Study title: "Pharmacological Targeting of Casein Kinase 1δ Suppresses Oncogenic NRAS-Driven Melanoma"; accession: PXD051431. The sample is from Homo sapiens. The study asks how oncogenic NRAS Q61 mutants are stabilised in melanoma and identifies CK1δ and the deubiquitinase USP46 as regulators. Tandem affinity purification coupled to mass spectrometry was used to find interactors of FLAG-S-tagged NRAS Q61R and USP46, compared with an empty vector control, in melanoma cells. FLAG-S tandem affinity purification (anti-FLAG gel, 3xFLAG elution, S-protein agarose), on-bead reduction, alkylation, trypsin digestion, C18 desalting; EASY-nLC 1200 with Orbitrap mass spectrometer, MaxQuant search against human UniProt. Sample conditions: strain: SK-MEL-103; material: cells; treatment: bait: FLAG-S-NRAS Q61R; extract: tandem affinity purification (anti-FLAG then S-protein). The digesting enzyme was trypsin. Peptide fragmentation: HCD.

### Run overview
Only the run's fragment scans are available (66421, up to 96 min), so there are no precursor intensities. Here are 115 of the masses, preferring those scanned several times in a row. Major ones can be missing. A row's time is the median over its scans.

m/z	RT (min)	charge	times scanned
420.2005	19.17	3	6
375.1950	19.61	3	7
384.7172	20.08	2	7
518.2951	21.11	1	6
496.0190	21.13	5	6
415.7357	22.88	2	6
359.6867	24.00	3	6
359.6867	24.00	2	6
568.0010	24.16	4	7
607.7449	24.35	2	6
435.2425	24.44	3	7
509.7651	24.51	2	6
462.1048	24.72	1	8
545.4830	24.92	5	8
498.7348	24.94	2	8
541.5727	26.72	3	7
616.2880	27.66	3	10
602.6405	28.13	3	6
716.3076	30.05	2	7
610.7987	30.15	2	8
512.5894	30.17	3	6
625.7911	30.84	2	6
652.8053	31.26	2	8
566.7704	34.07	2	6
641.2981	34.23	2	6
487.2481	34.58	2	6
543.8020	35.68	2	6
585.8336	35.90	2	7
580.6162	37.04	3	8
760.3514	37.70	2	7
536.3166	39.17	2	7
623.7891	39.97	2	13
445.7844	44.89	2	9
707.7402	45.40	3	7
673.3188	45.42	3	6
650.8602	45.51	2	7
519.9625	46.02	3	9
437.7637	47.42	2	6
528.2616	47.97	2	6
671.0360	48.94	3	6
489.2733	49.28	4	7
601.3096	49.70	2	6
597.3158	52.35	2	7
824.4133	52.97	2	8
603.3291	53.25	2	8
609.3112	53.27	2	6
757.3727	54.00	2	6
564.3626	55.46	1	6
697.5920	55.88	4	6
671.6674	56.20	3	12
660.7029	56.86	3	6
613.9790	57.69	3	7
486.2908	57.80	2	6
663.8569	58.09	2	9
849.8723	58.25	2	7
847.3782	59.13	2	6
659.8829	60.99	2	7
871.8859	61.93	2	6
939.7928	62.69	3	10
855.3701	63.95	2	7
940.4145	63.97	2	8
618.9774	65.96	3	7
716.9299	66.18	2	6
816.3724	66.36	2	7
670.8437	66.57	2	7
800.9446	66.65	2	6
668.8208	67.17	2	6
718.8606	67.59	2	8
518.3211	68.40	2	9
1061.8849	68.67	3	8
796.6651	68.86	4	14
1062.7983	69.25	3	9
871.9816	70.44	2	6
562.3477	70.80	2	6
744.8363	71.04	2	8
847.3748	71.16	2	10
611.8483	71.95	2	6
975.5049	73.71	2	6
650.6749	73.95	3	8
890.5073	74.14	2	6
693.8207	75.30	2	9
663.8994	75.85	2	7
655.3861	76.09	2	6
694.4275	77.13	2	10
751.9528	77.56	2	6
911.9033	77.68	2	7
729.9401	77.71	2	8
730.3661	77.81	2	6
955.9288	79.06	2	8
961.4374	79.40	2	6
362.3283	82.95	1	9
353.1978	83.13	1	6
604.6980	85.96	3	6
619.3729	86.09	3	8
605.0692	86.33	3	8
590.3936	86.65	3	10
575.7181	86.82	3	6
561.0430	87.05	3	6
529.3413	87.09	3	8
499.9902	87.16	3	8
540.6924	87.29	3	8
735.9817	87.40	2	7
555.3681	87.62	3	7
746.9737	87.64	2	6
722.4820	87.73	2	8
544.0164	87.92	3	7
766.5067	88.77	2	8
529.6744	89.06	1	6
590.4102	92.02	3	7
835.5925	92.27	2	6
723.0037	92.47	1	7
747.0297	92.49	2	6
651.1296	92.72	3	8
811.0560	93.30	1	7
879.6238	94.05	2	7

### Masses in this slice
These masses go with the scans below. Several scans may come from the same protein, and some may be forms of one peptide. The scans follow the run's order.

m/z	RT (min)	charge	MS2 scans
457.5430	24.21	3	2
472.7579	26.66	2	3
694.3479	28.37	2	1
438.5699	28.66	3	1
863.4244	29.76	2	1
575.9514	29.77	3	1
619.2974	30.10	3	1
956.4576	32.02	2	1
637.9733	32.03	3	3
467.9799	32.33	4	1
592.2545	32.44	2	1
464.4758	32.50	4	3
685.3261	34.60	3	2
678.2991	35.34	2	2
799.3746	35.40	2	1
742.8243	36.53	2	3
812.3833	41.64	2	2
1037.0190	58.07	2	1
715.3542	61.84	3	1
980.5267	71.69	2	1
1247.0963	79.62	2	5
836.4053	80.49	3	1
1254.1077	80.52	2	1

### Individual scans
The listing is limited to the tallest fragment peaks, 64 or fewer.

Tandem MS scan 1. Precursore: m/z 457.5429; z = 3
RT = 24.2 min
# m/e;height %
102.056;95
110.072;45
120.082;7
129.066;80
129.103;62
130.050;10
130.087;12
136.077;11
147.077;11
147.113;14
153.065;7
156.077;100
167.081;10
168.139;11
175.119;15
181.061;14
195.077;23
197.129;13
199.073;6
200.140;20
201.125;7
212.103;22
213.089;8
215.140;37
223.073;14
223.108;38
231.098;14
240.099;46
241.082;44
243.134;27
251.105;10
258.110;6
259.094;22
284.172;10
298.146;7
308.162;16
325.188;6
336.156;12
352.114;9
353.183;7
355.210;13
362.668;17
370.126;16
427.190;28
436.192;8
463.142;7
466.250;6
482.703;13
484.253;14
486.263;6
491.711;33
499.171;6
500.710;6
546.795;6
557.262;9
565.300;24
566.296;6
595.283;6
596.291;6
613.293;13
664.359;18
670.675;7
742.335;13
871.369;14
Peptide: EQLEEEEEAKH, probability 0.99
From: Myosin-9 (MYH9, P35579)
Explained peaks: 156.077 -> y1, 284.172 -> y2, 355.210 -> y3, 484.253 -> y4, 613.293 -> y5, 742.335 -> y6, 871.369 -> y7, 436.192 -> y7 2+, 500.710 -> y8 2+, 557.262 -> y9 2+, 258.110 -> b2, 595.283 -> y5-H2O, 298.146 -> y5-H2O 2+, 362.668 -> y6-H2O 2+, 427.190 -> y7-H2O 2+, 491.711 -> y8-H2O 2+, 240.099 -> b2-H2O, 241.082 -> b2-NH3, 353.183 -> b3-H2O, 102.056 -> a1, 200.140 -> AK internal, 215.140 -> LE-CO internal, 231.098 -> EE-CO internal, 243.134 -> LE internal, 259.094 -> EE internal, 110.072 -> immonium H

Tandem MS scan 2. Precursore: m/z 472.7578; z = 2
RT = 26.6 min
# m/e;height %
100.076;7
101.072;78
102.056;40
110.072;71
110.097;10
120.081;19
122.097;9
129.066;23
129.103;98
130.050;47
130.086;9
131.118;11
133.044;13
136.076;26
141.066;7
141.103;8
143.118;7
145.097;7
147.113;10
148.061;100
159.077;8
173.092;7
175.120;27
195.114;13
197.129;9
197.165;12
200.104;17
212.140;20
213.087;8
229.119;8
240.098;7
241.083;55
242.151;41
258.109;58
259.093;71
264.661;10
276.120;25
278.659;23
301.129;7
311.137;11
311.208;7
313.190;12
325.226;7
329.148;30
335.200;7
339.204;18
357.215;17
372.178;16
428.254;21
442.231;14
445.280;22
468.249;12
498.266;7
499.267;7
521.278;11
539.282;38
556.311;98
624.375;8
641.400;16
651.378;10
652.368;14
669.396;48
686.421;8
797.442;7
Peptide: KVEAQLQE, probability 0.99
From: Myosin-9 (MYH9, P35579)
Explained peaks: 148.061 -> y1, 276.120 -> y2, 357.215 -> b3, 428.254 -> b4, 556.311 -> b5, 278.659 -> b5 2+, 669.396 -> b6, 335.200 -> b6 2+, 130.050 -> y1-H2O, 258.109 -> y2-H2O, 259.093 -> y2-NH3, 372.178 -> y3-NH3, 339.204 -> b3-H2O, 539.282 -> b5-NH3, 651.378 -> b6-H2O, 652.368 -> b6-NH3, 641.400 -> a6, 200.104 -> AQ internal, 229.119 -> VE internal, 242.151 -> QL internal, 311.137 -> EAQ-H2O internal, 313.190 -> AQL internal, 329.148 -> EAQ internal, 442.231 -> EAQL internal, 101.072 -> immonium Q, 102.056 -> immonium E

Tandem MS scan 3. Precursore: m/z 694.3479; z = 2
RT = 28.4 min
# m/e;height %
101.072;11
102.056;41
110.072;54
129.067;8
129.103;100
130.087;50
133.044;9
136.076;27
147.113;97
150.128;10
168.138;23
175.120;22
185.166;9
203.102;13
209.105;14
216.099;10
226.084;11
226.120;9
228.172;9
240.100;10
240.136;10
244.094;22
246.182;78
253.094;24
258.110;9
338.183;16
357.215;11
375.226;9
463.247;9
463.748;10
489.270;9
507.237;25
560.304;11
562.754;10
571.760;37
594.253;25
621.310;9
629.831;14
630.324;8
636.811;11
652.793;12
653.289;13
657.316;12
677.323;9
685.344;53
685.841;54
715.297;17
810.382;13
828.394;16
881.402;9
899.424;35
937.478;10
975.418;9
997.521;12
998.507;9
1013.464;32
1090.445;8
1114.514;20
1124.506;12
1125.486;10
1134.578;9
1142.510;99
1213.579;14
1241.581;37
Peptide: ENERGELANEVK, probability 0.99
From: Myosin-9 (MYH9, P35579)
Explained peaks: 147.113 -> y1, 246.182 -> y2, 375.226 -> y3, 489.270 -> y4, 560.304 -> y5, 629.831 -> y11 2+, 244.094 -> b2, 715.297 -> b6, 828.394 -> b7, 899.424 -> b8, 1013.464 -> b9, 507.237 -> b9 2+, 1142.510 -> b10, 571.760 -> b10 2+, 1241.581 -> b11, 129.103 -> y1-H2O, 130.087 -> y1-NH3, 228.172 -> y2-H2O, 357.215 -> y3-H2O, 621.310 -> y11-NH3 2+, 226.084 -> b2-H2O, 810.382 -> b7-H2O, 1124.506 -> b10-H2O, 1125.486 -> b10-NH3, 562.754 -> b10-H2O 2+, 102.056 -> a1, 216.099 -> a2, 1114.514 -> a10, 1213.579 -> a11, 685.344 -> parent-H2O 2+, 685.841 -> parent-NH3 2+

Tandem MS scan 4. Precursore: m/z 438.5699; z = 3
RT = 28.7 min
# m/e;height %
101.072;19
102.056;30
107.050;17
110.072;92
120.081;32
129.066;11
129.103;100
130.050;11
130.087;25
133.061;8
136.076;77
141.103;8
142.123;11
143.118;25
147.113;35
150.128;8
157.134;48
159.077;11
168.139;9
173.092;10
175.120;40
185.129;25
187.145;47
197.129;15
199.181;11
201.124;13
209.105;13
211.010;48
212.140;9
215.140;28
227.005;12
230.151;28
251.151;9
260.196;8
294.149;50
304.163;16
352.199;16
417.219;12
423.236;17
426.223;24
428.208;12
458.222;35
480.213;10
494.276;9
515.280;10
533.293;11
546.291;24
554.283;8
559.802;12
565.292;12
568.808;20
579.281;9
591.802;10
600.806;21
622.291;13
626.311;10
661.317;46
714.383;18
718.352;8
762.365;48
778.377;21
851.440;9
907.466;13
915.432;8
Peptide: IATLHAQVADM[+15.9949]K, probability 0.99
From: Myosin-9 (MYH9, P35579)
Explained peaks: 147.113 -> y1, 294.149 -> y2, 480.213 -> y4, 579.281 -> y5, 778.377 -> y7, 915.432 -> y8, 458.222 -> y8 2+, 565.292 -> y10 2+, 600.806 -> y11 2+, 185.129 -> b2, 129.103 -> y1-H2O, 130.087 -> y1-NH3, 230.151 -> y2-CH4SO, 515.280 -> y5-CH4SO, 714.383 -> y7-CH4SO, 851.440 -> y8-CH4SO, 426.223 -> y8-CH4SO 2+, 533.293 -> y10-CH4SO 2+, 568.808 -> y11-CH4SO 2+, 591.802 -> y11-H2O 2+, 157.134 -> a2, 352.199 -> TLH internal, 423.236 -> ATLH internal, 101.072 -> immonium Q, 110.072 -> immonium H

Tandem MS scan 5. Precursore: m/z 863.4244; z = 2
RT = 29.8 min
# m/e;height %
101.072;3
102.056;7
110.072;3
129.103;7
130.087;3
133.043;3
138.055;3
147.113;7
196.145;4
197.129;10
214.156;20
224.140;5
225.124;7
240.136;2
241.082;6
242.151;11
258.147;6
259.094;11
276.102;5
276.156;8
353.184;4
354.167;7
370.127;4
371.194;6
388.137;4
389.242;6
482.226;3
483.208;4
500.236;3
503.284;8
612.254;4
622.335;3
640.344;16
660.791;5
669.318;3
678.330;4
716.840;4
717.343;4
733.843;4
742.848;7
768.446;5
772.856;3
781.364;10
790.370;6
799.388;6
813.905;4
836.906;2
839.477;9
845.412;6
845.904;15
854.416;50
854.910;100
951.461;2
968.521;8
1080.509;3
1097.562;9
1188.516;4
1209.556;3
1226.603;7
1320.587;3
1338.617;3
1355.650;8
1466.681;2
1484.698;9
Peptide: QLEEEEEAKHNLEK, probability 0.99
From: Myosin-9 (MYH9, P35579)
Explained peaks: 147.113 -> y1, 276.156 -> y2, 389.242 -> y3, 503.284 -> y4, 640.344 -> y5, 768.446 -> y6, 839.477 -> y7, 968.521 -> y8, 1097.562 -> y9, 1226.603 -> y10, 1355.650 -> y11, 678.330 -> y11 2+, 1484.698 -> y12, 742.848 -> y12 2+, 799.388 -> y13 2+, 242.151 -> b2, 371.194 -> b3, 500.236 -> b4, 790.370 -> b13 2+, 129.103 -> y1-H2O, 130.087 -> y1-NH3, 258.147 -> y2-H2O, 622.335 -> y5-H2O, 1338.617 -> y11-NH3, 669.318 -> y11-H2O 2+, 1466.681 -> y12-H2O, 733.843 -> y12-H2O 2+, 224.140 -> b2-H2O, 225.124 -> b2-NH3, 353.184 -> b3-H2O, 354.167 -> b3-NH3, 482.226 -> b4-H2O, 483.208 -> b4-NH3, 612.254 -> b5-NH3, 1320.587 -> b11-NH3, 660.791 -> b11-NH3 2+, 716.840 -> b12-H2O 2+, 781.364 -> b13-H2O 2+, 101.072 -> a1, 214.156 -> a2, 854.416 -> parent-H2O 2+, 854.910 -> parent-NH3 2+, 241.082 -> EE-H2O internal, 259.094 -> EE internal, 370.127 -> EEE-H2O internal, 388.137 -> EEE internal, 102.056 -> immonium E, 110.072 -> immonium H, 717.343 -> b12-H2O 2+ 13C

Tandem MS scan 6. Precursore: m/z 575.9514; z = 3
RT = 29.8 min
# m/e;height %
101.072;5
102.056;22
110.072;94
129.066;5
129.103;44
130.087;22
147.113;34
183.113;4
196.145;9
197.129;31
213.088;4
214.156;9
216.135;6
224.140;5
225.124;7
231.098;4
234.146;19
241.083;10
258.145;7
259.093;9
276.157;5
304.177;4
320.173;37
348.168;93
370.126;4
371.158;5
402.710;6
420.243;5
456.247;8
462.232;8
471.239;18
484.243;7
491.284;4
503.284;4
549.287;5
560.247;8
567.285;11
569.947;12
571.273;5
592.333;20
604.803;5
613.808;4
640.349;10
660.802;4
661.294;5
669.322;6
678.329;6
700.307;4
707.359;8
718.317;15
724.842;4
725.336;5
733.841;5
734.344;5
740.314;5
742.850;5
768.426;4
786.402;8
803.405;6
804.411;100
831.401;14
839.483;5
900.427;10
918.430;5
Same neutral mass as scan 5, in a different charge state and at about the same time. Recurring here: scan 5's y1, y2, y4, y5, y7, y11 2+ and y12 2+.
Peptide: QLEEEEEAKHNLEK, probability 0.99
From: Myosin-9 (MYH9, P35579)
Explained peaks: 147.113 -> y1, 276.157 -> y2, 503.284 -> y4, 640.349 -> y5, 839.483 -> y7, 420.243 -> y7 2+, 549.287 -> y9 2+, 613.808 -> y10 2+, 678.329 -> y11 2+, 742.850 -> y12 2+, 129.103 -> y1-H2O, 130.087 -> y1-NH3, 258.145 -> y2-H2O, 604.803 -> y10-H2O 2+, 669.322 -> y11-H2O 2+, 733.841 -> y12-H2O 2+, 734.344 -> y12-NH3 2+, 224.140 -> b2-H2O, 225.124 -> b2-NH3, 740.314 -> b6-H2O, 101.072 -> a1, 214.156 -> a2, 569.947 -> parent-H2O 3+, 102.056 -> immonium E, 110.072 -> immonium H

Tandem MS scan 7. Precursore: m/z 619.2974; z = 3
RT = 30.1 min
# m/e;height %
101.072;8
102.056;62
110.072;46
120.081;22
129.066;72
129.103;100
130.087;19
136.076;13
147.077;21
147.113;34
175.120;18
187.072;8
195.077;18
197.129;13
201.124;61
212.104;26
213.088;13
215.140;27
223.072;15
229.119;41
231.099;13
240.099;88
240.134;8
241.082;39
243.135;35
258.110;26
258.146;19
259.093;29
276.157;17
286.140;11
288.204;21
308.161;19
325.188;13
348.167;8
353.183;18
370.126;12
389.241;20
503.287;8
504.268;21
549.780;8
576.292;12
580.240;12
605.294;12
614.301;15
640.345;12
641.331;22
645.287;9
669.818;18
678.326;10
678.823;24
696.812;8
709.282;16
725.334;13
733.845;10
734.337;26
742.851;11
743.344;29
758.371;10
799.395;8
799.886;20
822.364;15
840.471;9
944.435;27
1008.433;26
Compared with scan 5, the neutral mass is about 130.04 Da heavier. Shared peaks include that scan's y1, y2 and y3. Shifted by that mass, divided by the ion's charge: scan 5's y11 2+ to 743.344 (y12 2+ here).
Peptide: EQLEEEEEAKHN[+0.9840]LEK, probability 0.90
From: Myosin-9 (MYH9, P35579)
Explained peaks: 147.113 -> y1, 276.157 -> y2, 389.241 -> y3, 504.268 -> y4, 641.331 -> y5, 840.471 -> y7, 549.780 -> y9 2+, 614.301 -> y10 2+, 678.823 -> y11 2+, 743.344 -> y12 2+, 799.886 -> y13 2+, 258.110 -> b2, 129.103 -> y1-H2O, 130.087 -> y1-NH3, 258.146 -> y2-H2O, 605.294 -> y10-H2O 2+, 669.818 -> y11-H2O 2+, 734.337 -> y12-H2O 2+, 240.099 -> b2-H2O, 241.082 -> b2-NH3, 353.183 -> b3-H2O, 102.056 -> a1, 201.124 -> N[+0.9840]L-CO internal, 215.140 -> LE-CO internal, 229.119 -> N[+0.9840]L internal, 231.099 -> EE-CO internal, 243.135 -> LE internal, 259.093 -> EE internal, 101.072 -> immonium Q, 110.072 -> immonium H

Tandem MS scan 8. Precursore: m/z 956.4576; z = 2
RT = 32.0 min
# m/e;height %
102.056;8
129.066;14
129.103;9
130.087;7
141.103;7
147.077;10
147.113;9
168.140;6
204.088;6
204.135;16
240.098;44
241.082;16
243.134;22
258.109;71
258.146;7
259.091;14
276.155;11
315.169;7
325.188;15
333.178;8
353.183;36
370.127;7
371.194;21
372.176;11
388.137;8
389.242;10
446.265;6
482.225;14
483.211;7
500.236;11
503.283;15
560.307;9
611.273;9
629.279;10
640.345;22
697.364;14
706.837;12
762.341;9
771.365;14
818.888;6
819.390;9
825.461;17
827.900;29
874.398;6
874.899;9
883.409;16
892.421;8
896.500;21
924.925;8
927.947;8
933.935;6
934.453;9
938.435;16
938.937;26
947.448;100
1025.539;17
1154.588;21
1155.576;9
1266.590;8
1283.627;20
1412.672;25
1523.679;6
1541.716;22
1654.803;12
Peptide: EQLEEEEEAK[+57.0215]HNLEK, probability 0.40; else EQLEEEEEAKH[+57.0215]NLEK, probability 0.30; else anything else, probability 0.30
Too few site-determining ions to place the modification firmly.
From: Myosin-9 (MYH9, P35579), if the peptide is right
Explained peaks (top candidate): 147.113 -> y1, 276.155 -> y2, 389.242 -> y3, 503.283 -> y4, 640.345 -> y5, 825.461 -> y6, 896.500 -> y7, 1025.539 -> y8, 1154.588 -> y9, 1283.627 -> y10, 1412.672 -> y11, 706.837 -> y11 2+, 1541.716 -> y12, 771.365 -> y12 2+, 1654.803 -> y13, 827.900 -> y13 2+, 258.109 -> b2, 371.194 -> b3, 500.236 -> b4, 629.279 -> b5, 1523.679 -> b12, 762.341 -> b12 2+, 818.888 -> b13 2+, 883.409 -> b14 2+, 129.103 -> y1-H2O, 130.087 -> y1-NH3, 258.146 -> y2-H2O, 1266.590 -> y10-NH3, 819.390 -> y13-NH3 2+, 240.098 -> b2-H2O, 241.082 -> b2-NH3, 353.183 -> b3-H2O, 482.225 -> b4-H2O, 483.211 -> b4-NH3, 611.273 -> b5-H2O, 874.398 -> b14-H2O 2+, 874.899 -> b14-NH3 2+, 102.056 -> a1, 947.448 -> parent-H2O 2+, 243.134 -> LE internal, 259.091 -> EE internal, 370.127 -> EEE-H2O internal, 372.176 -> LEE internal, 388.137 -> EEE internal

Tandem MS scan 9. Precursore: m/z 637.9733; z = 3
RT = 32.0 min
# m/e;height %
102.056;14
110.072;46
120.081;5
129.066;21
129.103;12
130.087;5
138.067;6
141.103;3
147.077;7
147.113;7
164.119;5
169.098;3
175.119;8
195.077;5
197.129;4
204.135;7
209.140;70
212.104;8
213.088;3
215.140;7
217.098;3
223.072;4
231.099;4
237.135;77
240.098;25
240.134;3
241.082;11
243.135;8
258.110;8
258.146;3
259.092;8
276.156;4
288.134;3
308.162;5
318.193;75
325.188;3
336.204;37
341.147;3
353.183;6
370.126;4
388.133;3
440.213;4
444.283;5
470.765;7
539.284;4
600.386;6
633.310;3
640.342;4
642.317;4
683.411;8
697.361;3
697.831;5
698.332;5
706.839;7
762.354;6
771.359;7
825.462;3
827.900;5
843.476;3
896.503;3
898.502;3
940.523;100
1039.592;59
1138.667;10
Against scan 7, this peptide measures about 56.03 Da heavier. The peaks in common include that scan's b2, y1 and y2. Moved by the same mass, divided by the ion's charge: that scan's y7 to 896.503, y10 2+ to 642.317, y11 2+ to 706.839, y12 2+ to 771.359, y13 2+ to 827.900.
Peptide: EQLEEEEEAK[+57.0215]HNLEK, probability 0.55; else EQLEEEEEAKH[+57.0215]NLEK, probability 0.20; else anything else, probability 0.25
Too few site-determining ions to place the modification firmly.
From: Myosin-9 (MYH9, P35579), if the peptide is right
Explained peaks (top candidate): 147.113 -> y1, 276.156 -> y2, 640.342 -> y5, 825.462 -> y6, 896.503 -> y7, 642.317 -> y10 2+, 706.839 -> y11 2+, 771.359 -> y12 2+, 827.900 -> y13 2+, 258.110 -> b2, 129.103 -> y1-H2O, 130.087 -> y1-NH3, 258.146 -> y2-H2O, 633.310 -> y10-H2O 2+, 697.831 -> y11-H2O 2+, 762.354 -> y12-H2O 2+, 240.098 -> b2-H2O, 241.082 -> b2-NH3, 353.183 -> b3-H2O, 102.056 -> a1, 110.072 -> immonium H, 698.332 -> y11-H2O 2+ 13C

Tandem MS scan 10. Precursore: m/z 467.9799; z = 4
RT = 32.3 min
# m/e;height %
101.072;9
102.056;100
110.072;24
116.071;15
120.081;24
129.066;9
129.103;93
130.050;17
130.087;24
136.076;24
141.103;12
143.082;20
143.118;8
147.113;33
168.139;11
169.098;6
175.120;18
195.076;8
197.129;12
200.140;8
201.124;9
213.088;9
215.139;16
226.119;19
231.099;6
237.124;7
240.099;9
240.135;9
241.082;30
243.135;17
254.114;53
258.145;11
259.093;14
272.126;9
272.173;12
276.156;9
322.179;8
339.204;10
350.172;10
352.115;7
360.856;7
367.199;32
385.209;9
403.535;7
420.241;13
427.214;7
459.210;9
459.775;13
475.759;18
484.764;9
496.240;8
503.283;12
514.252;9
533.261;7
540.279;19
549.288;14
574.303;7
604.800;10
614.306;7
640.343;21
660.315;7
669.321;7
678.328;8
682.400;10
Against scan 5, the neutral mass is about 143.06 Da heavier. Shared peaks include scan 5's y1, y2, y4, y5 and y11 2+. Shifted by that mass: scan 5's b2 to 385.209 (b3 here), b3 to 514.252 (b4 here).
Peptide: E[+14.0157]QLEEEEEAKHNLEK, probability 0.85; else anything else, probability 0.15
From: Myosin-9 (MYH9, P35579)
Explained peaks: 147.113 -> y1, 276.156 -> y2, 503.283 -> y4, 640.343 -> y5, 420.241 -> y7 2+, 484.764 -> y8 2+, 549.288 -> y9 2+, 678.328 -> y11 2+, 533.261 -> y13 3+, 272.126 -> b2, 385.209 -> b3, 514.252 -> b4, 129.103 -> y1-H2O, 130.087 -> y1-NH3, 258.145 -> y2-H2O, 475.759 -> y8-H2O 2+, 540.279 -> y9-H2O 2+, 604.800 -> y10-H2O 2+, 669.321 -> y11-H2O 2+, 254.114 -> b2-H2O, 367.199 -> b3-H2O, 496.240 -> b4-H2O, 116.071 -> a1, 101.072 -> immonium Q, 102.056 -> immonium E, 110.072 -> immonium H

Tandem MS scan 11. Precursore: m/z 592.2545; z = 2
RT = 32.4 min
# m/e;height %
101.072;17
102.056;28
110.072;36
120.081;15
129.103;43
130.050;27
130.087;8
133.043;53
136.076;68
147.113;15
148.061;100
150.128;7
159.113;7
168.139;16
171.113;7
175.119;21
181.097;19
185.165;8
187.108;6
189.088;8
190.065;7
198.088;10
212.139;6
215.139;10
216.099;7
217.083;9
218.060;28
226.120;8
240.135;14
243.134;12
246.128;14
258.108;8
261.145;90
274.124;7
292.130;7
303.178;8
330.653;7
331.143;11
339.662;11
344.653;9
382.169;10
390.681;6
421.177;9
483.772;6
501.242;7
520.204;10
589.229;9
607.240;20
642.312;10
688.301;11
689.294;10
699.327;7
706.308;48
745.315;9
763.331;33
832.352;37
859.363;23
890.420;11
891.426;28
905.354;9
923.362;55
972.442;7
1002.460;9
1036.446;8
Peptide: KM[+15.9949]EDSVGC[+57.0215]LE, probability 0.99
From: Myosin-9 (MYH9, P35579)
Explained peaks: 148.061 -> y1, 261.145 -> y2, 421.177 -> y3, 520.204 -> b4, 607.240 -> b5, 706.308 -> b6, 763.331 -> b7, 382.169 -> b7 2+, 923.362 -> b8, 1036.446 -> b9, 130.050 -> y1-H2O, 243.134 -> y2-H2O, 212.139 -> b2-CH4SO, 589.229 -> b5-H2O, 642.312 -> b6-CH4SO, 688.301 -> b6-H2O, 344.653 -> b6-H2O 2+, 699.327 -> b7-CH4SO, 745.315 -> b7-H2O, 859.363 -> b8-CH4SO, 905.354 -> b8-H2O, 972.442 -> b9-CH4SO, 159.113 -> SV-CO internal, 187.108 -> SV internal, 190.065 -> GC[+57.0215]-CO internal, 218.060 -> GC[+57.0215] internal, 246.128 -> C[+57.0215]L-CO internal, 274.124 -> C[+57.0215]L internal, 331.143 -> GC[+57.0215]L internal, 102.056 -> immonium E, 133.043 -> immonium C(cam)

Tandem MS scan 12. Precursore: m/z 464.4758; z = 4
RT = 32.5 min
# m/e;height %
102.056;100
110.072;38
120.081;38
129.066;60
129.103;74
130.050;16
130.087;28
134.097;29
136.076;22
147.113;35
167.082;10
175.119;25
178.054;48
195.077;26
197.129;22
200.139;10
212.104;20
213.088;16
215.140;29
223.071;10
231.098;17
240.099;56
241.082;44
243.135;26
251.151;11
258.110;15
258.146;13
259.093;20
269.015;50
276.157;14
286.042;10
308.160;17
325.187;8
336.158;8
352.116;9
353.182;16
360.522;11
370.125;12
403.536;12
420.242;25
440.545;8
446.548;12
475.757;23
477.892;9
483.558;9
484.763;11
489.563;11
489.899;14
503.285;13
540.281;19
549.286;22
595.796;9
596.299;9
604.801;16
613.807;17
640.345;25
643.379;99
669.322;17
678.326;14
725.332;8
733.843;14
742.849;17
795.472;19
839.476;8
Relative to scan 7, the neutral mass is about 1.00 Da lighter. Recurring here: that scan's b2, y1 and y2. Shifted by that mass, divided by the ion's charge: scan 7's y5 to 640.345, y7 to 839.476, y9 2+ to 549.286, y10 2+ to 613.807, y11 2+ to 678.326.
Peptide: EQLEEEEEAKHNLEK, probability 0.99
From: Myosin-9 (MYH9, P35579)
Explained peaks: 147.113 -> y1, 276.157 -> y2, 503.285 -> y4, 640.345 -> y5, 839.476 -> y7, 420.242 -> y7 2+, 484.763 -> y8 2+, 549.286 -> y9 2+, 613.807 -> y10 2+, 678.326 -> y11 2+, 742.849 -> y12 2+, 258.110 -> b2, 129.103 -> y1-H2O, 130.087 -> y1-NH3, 258.146 -> y2-H2O, 475.757 -> y8-H2O 2+, 540.281 -> y9-H2O 2+, 604.801 -> y10-H2O 2+, 669.322 -> y11-H2O 2+, 733.843 -> y12-H2O 2+, 240.099 -> b2-H2O, 241.082 -> b2-NH3, 353.182 -> b3-H2O, 102.056 -> a1, 200.139 -> AK internal, 215.140 -> LE-CO internal, 231.098 -> EE-CO internal, 243.135 -> LE internal, 259.093 -> EE internal, 110.072 -> immonium H

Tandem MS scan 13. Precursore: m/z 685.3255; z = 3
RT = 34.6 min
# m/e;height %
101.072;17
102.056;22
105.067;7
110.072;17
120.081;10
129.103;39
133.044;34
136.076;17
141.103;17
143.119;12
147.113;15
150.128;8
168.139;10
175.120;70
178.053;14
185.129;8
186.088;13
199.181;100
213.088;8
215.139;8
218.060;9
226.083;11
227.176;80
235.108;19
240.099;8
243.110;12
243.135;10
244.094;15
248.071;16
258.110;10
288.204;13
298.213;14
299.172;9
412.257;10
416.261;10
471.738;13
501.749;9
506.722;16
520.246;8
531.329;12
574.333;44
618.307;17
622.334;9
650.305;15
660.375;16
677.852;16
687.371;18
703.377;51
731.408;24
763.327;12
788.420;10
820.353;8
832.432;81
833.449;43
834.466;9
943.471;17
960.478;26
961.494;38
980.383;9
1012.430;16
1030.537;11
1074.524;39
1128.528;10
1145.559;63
Peptide: KM[+15.9949]E[+57.0215]DSVGC[+57.0215]LETAEEVKR, probability 0.40; else KM[+15.9949]ED[+57.0215]SVGC[+57.0215]LETAEEVKR, probability 0.20; else anything else, probability 0.40
Too few site-determining ions to place the modification firmly.
From: Myosin-9 (MYH9, P35579), if the peptide is right
Explained peaks (top candidate): 175.120 -> y1, 531.329 -> y4, 660.375 -> y5, 731.408 -> y6, 961.494 -> y8, 763.327 -> b6, 820.353 -> b7, 980.383 -> b8, 943.471 -> y8-H2O, 102.056 -> immonium E, 133.044 -> immonium C(cam)

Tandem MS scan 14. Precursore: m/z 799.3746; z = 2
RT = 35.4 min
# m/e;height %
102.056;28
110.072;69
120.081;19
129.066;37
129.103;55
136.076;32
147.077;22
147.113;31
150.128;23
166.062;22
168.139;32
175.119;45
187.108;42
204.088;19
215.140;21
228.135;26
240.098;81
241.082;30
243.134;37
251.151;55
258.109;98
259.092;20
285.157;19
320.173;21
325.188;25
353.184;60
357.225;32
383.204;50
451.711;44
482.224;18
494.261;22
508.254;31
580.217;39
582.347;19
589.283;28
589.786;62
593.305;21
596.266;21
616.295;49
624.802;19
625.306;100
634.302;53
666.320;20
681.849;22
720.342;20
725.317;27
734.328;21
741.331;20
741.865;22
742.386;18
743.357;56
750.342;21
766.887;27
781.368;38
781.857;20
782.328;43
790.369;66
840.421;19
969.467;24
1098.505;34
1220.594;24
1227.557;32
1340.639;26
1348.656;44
Compared with scan 1, the neutral mass is about 227.13 Da heavier. Shared peaks include scan 1's b2. Moved by the same mass: that scan's y1 to 383.204 (y3 here), y3 to 582.347 (y5 here), y5 to 840.421 (y7 here), y6 to 969.467 (y8 here), y7 to 1098.505 (y9 here).
Peptide: EQLEEEEEAKHNL, probability 0.99
From: Myosin-9 (MYH9, P35579)
Explained peaks: 383.204 -> y3, 582.347 -> y5, 840.421 -> y7, 969.467 -> y8, 1098.505 -> y9, 1227.557 -> y10, 1340.639 -> y11, 258.109 -> b2, 228.135 -> y2-H2O, 240.098 -> b2-H2O, 241.082 -> b2-NH3, 353.184 -> b3-H2O, 482.224 -> b4-H2O, 725.317 -> b12-NH3 2+, 102.056 -> a1, 790.369 -> parent-H2O 2+, 110.072 -> immonium H

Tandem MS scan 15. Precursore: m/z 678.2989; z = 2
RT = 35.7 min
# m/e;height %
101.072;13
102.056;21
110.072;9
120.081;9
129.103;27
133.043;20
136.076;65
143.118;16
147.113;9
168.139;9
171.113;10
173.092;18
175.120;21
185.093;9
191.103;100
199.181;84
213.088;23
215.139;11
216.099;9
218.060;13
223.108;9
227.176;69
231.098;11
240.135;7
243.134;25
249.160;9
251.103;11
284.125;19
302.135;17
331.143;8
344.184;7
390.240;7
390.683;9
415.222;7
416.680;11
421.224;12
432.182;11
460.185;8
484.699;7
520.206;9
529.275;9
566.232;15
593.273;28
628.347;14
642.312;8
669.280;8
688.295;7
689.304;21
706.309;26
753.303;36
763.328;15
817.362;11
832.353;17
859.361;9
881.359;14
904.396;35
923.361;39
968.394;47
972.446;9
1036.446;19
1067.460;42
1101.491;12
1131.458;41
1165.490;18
Compared with scan 11, this peptide measures about 172.09 Da heavier. The peaks in common include scan 11's b4, b6, b7, b8 and b9.
Peptide: KM[+15.9949]EDSVGC[+57.0215]LETA, probability 0.99
From: Myosin-9 (MYH9, P35579)
Explained peaks: 191.103 -> y2, 520.206 -> b4, 706.309 -> b6, 763.328 -> b7, 923.361 -> b8, 1036.446 -> b9, 1165.490 -> b10, 173.092 -> y2-H2O, 302.135 -> y3-H2O, 415.222 -> y4-H2O, 642.312 -> b6-CH4SO, 688.295 -> b6-H2O, 859.361 -> b8-CH4SO, 972.446 -> b9-CH4SO, 1101.491 -> b10-CH4SO, 331.143 -> GC[+57.0215]L internal, 344.184 -> LET internal, 460.185 -> GC[+57.0215]LE internal, 102.056 -> immonium E, 133.043 -> immonium C(cam)

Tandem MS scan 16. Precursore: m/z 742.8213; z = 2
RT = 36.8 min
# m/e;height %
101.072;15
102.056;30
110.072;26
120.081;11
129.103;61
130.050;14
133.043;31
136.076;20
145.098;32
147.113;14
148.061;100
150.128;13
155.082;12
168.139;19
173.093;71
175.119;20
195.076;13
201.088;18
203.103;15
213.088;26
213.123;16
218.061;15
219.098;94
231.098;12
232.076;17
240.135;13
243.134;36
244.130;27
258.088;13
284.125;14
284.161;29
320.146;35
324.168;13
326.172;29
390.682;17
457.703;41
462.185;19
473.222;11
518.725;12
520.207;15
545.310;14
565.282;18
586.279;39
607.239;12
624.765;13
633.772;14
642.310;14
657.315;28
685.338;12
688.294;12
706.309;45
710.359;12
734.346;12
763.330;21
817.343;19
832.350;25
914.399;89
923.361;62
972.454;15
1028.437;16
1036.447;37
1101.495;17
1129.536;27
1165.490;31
Relative to scan 15, this peptide measures about 129.04 Da heavier. Shared peaks include that scan's b4, b6, b7, b8, b9 and b10. Moved by the same mass: scan 15's y2 to 320.146 (y3 here).
Peptide: KM[+15.9949]EDSVGC[+57.0215]LETAE, probability 0.99
From: Myosin-9 (MYH9, P35579)
Explained peaks: 148.061 -> y1, 219.098 -> y2, 320.146 -> y3, 520.207 -> b4, 607.239 -> b5, 706.309 -> b6, 763.330 -> b7, 923.361 -> b8, 462.185 -> b8 2+, 1036.447 -> b9, 518.725 -> b9 2+, 1165.490 -> b10, 633.772 -> b11 2+, 130.050 -> y1-H2O, 201.088 -> y2-H2O, 642.310 -> b6-CH4SO, 688.294 -> b6-H2O, 972.454 -> b9-CH4SO, 1101.495 -> b10-CH4SO, 624.765 -> b11-H2O 2+, 244.130 -> SVG internal, 102.056 -> immonium E, 133.043 -> immonium C(cam)

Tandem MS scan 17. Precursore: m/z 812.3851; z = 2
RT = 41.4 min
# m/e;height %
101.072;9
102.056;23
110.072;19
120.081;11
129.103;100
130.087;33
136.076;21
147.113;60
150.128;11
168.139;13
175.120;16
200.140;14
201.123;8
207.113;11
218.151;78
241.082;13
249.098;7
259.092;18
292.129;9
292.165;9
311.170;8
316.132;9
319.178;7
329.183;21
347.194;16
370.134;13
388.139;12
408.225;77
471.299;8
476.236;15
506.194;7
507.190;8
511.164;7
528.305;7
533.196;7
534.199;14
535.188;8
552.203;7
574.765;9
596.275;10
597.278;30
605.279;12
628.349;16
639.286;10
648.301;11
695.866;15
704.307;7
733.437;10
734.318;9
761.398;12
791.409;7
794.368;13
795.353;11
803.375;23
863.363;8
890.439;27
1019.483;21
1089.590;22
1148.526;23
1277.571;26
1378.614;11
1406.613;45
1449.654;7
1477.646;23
Peptide: SFREQLEEEEEAK, probability 0.99
From: Myosin-9 (MYH9, P35579)
Explained peaks: 147.113 -> y1, 218.151 -> y2, 347.194 -> y3, 476.236 -> y4, 605.279 -> y5, 734.318 -> y6, 863.363 -> y7, 761.398 -> b6, 890.439 -> b7, 1019.483 -> b8, 1148.526 -> b9, 574.765 -> b9 2+, 1277.571 -> b10, 639.286 -> b10 2+, 1406.613 -> b11, 1477.646 -> b12, 129.103 -> y1-H2O, 130.087 -> y1-NH3, 200.140 -> y2-H2O, 201.123 -> y2-NH3, 329.183 -> y3-H2O, 207.113 -> a2, 1378.614 -> a11, 1449.654 -> a12, 803.375 -> parent-H2O 2+, 241.082 -> EE-H2O internal, 259.092 -> EE internal, 388.139 -> EEE internal, 101.072 -> immonium Q, 102.056 -> immonium E, 120.081 -> immonium F

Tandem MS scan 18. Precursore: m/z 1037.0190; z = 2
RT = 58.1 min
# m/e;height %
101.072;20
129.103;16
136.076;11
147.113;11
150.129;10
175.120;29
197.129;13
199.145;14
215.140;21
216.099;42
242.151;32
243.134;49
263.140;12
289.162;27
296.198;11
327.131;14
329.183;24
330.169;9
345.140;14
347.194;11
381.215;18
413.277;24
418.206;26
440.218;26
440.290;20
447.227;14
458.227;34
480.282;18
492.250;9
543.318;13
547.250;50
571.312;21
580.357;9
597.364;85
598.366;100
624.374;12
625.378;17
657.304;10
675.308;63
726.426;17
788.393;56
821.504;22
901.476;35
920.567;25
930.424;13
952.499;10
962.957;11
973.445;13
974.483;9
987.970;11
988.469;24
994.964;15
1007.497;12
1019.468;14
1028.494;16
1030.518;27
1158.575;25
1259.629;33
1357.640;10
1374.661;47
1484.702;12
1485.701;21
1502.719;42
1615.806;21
Peptide: LESQLQDTQELLQEENR, probability 0.99
From: Myosin-9 (MYH9, P35579)
Explained peaks: 175.120 -> y1, 289.162 -> y2, 418.206 -> y3, 547.250 -> y4, 675.308 -> y5, 788.393 -> y6, 901.476 -> y7, 1030.518 -> y8, 1158.575 -> y9, 1259.629 -> y10, 1374.661 -> y11, 1502.719 -> y12, 1615.806 -> y13, 243.134 -> b2, 330.169 -> b3, 458.227 -> b4, 571.312 -> b5, 657.304 -> y5-H2O, 1357.640 -> y11-NH3, 1484.702 -> y12-H2O, 1485.701 -> y12-NH3, 440.218 -> b4-H2O, 215.140 -> a2, 543.318 -> a5, 1028.494 -> parent-NH3 2+, 216.099 -> SQ internal, 242.151 -> QL internal, 327.131 -> ESQ-H2O internal, 329.183 -> SQL internal, 345.140 -> ESQ internal, 101.072 -> immonium Q

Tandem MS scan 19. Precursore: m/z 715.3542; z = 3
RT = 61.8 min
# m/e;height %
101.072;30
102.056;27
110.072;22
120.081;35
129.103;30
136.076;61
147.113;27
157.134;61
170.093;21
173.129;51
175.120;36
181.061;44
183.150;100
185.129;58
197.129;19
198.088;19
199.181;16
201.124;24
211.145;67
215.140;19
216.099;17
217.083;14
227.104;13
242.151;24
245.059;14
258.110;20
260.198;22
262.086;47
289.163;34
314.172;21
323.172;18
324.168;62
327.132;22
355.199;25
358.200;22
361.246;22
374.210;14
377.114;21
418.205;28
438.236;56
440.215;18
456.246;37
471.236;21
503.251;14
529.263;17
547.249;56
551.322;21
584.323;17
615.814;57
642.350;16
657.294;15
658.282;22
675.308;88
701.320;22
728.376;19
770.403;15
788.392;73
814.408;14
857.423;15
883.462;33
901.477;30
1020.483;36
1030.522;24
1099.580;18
Against scan 18, this peptide measures about 71.02 Da heavier. The peaks in common include that scan's y1, y2, y3, y4, y5, y6, y7 and y8.
Peptide: ALESQLQDTQELLQEENR, probability 0.99
From: Myosin-9 (MYH9, P35579)
Explained peaks: 175.120 -> y1, 289.163 -> y2, 418.205 -> y3, 547.249 -> y4, 675.308 -> y5, 788.392 -> y6, 901.477 -> y7, 1030.522 -> y8, 185.129 -> b2, 314.172 -> b3, 529.263 -> b5, 642.350 -> b6, 770.403 -> b7, 657.294 -> y5-H2O, 658.282 -> y5-NH3, 883.462 -> y7-H2O, 157.134 -> a2, 101.072 -> immonium Q, 102.056 -> immonium E

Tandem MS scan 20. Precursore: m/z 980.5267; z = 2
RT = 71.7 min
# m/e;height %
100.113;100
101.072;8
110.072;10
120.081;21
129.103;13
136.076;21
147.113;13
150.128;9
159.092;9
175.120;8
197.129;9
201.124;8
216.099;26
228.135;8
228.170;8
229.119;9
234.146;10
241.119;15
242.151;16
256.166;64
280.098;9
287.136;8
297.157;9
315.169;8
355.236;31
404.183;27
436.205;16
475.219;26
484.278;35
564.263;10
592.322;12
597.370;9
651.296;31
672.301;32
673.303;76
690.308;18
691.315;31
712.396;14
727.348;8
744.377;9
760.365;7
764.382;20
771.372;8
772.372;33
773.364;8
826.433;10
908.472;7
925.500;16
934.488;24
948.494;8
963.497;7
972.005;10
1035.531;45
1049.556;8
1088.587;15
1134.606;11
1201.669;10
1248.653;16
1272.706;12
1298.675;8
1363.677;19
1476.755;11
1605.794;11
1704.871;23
Peptide: unidentified

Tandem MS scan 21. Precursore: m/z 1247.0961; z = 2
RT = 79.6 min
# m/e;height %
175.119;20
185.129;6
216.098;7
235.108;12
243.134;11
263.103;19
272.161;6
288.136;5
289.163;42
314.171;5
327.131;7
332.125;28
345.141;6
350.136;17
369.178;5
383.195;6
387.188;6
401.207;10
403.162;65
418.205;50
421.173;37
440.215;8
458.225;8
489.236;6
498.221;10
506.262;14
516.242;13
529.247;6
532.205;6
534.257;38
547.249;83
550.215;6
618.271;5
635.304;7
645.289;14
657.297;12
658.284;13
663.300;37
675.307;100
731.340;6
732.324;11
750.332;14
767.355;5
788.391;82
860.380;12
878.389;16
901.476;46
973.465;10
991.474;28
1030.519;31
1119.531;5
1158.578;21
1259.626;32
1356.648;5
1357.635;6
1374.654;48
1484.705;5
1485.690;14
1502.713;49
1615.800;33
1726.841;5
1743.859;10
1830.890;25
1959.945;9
Against scan 19, this peptide measures about 349.14 Da heavier. Recurring here: scan 19's y1, y2, y3, y4, y5, y6, y7 and y8. Shifted by that mass: scan 19's b2 to 534.257 (b5 here), b3 to 663.300 (b6 here), b5 to 878.389 (b8 here), b6 to 991.474 (b9 here), b7 to 1119.531 (b10 here).
Peptide: DFSALESQLQDTQELLQEENR, probability 0.99
From: Myosin-9 (MYH9, P35579)
Explained peaks: 175.119 -> y1, 289.163 -> y2, 418.205 -> y3, 547.249 -> y4, 675.307 -> y5, 788.391 -> y6, 901.476 -> y7, 1030.519 -> y8, 1158.578 -> y9, 1259.626 -> y10, 1374.654 -> y11, 1502.713 -> y12, 1615.800 -> y13, 1743.859 -> y14, 1830.890 -> y15, 1959.945 -> y16, 263.103 -> b2, 350.136 -> b3, 421.173 -> b4, 534.257 -> b5, 663.300 -> b6, 750.332 -> b7, 878.389 -> b8, 991.474 -> b9, 1119.531 -> b10, 657.297 -> y5-H2O, 658.284 -> y5-NH3, 1356.648 -> y11-H2O, 1357.635 -> y11-NH3, 1484.705 -> y12-H2O, 1485.690 -> y12-NH3, 1726.841 -> y14-NH3, 332.125 -> b3-H2O, 403.162 -> b4-H2O, 516.242 -> b5-H2O, 645.289 -> b6-H2O, 732.324 -> b7-H2O, 860.380 -> b8-H2O, 973.465 -> b9-H2O, 235.108 -> a2, 506.262 -> a5, 635.304 -> a6, 185.129 -> AL internal, 216.098 -> SQ internal, 243.134 -> LE internal, 272.161 -> SAL internal, 314.171 -> ALE internal, 327.131 -> ESQ-H2O internal, 345.141 -> ESQ internal, 401.207 -> SALE internal, 458.225 -> LESQ internal

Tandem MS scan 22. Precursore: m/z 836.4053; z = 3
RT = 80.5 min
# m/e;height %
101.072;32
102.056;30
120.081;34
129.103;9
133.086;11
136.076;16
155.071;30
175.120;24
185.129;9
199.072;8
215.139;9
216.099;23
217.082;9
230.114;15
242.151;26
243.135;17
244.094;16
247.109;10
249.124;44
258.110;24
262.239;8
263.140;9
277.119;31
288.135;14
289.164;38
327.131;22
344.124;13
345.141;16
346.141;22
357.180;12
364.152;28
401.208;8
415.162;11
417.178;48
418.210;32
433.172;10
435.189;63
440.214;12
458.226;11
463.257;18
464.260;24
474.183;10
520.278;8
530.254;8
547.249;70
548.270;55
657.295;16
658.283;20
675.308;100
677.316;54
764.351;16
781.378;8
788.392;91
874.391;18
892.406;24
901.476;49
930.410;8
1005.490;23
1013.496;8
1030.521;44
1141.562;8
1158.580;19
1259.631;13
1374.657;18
Peptide: no confident match

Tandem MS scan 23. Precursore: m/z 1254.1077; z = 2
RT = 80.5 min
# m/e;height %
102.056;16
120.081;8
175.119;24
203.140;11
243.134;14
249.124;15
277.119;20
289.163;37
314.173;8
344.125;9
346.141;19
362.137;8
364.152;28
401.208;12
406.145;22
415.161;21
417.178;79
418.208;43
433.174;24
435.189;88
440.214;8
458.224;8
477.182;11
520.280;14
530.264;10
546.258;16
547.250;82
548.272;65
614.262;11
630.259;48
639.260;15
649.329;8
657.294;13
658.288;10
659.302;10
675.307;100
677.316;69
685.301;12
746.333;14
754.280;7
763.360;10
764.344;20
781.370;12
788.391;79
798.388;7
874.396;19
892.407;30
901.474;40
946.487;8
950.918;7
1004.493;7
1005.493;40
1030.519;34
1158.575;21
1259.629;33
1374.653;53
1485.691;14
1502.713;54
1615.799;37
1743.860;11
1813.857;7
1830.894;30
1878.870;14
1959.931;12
Peptide: no reliable match

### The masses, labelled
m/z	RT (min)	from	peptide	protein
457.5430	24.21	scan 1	EQLEEEEEAKH	MYH9
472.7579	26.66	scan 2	KVEAQLQE	MYH9
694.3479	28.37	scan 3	ENERGELANEVK	MYH9
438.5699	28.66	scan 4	IATLHAQVADM[+15.9949]K	MYH9
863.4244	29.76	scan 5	QLEEEEEAKHNLEK	MYH9
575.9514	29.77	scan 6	QLEEEEEAKHNLEK	MYH9
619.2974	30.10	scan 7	EQLEEEEEAKHN[+0.9840]LEK	MYH9
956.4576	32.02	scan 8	EQLEEEEEAK[+57.0215]HNLEK (only a guess)	MYH9, if the peptide is right
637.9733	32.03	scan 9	EQLEEEEEAK[+57.0215]HNLEK (uncertain)	MYH9, if the peptide is right
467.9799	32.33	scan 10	E[+14.0157]QLEEEEEAKHNLEK	MYH9
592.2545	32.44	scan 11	KM[+15.9949]EDSVGC[+57.0215]LE	MYH9
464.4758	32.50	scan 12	EQLEEEEEAKHNLEK	MYH9
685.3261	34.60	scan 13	KM[+15.9949]E[+57.0215]DSVGC[+57.0215]LETAEEVKR (only a guess)	MYH9, if the peptide is right
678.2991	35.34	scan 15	KM[+15.9949]EDSVGC[+57.0215]LETA	MYH9
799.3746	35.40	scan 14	EQLEEEEEAKHNL	MYH9
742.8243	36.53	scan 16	KM[+15.9949]EDSVGC[+57.0215]LETAE	MYH9
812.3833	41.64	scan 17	SFREQLEEEEEAK	MYH9
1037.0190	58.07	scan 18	LESQLQDTQELLQEENR	MYH9
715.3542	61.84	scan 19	ALESQLQDTQELLQEENR	MYH9
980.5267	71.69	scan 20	no label	-
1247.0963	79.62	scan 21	DFSALESQLQDTQELLQEENR	MYH9
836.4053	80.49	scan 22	no label	-
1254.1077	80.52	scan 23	no label	-

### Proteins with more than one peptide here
- Scans 1, 2, 3, 4, 5, 6, 7, 10, 11, 12, 14, 15, 16, 17, 18, 19 and 21: 14 peptides of Myosin-9 (MYH9, P35579). These scans cover residues 1223-1234, 1249-1256, 1302-1322, 1340-1357, 1359-1370 and 1372-1384 of its 1960 residues. Scans 8, 9 and 13 may belong here too.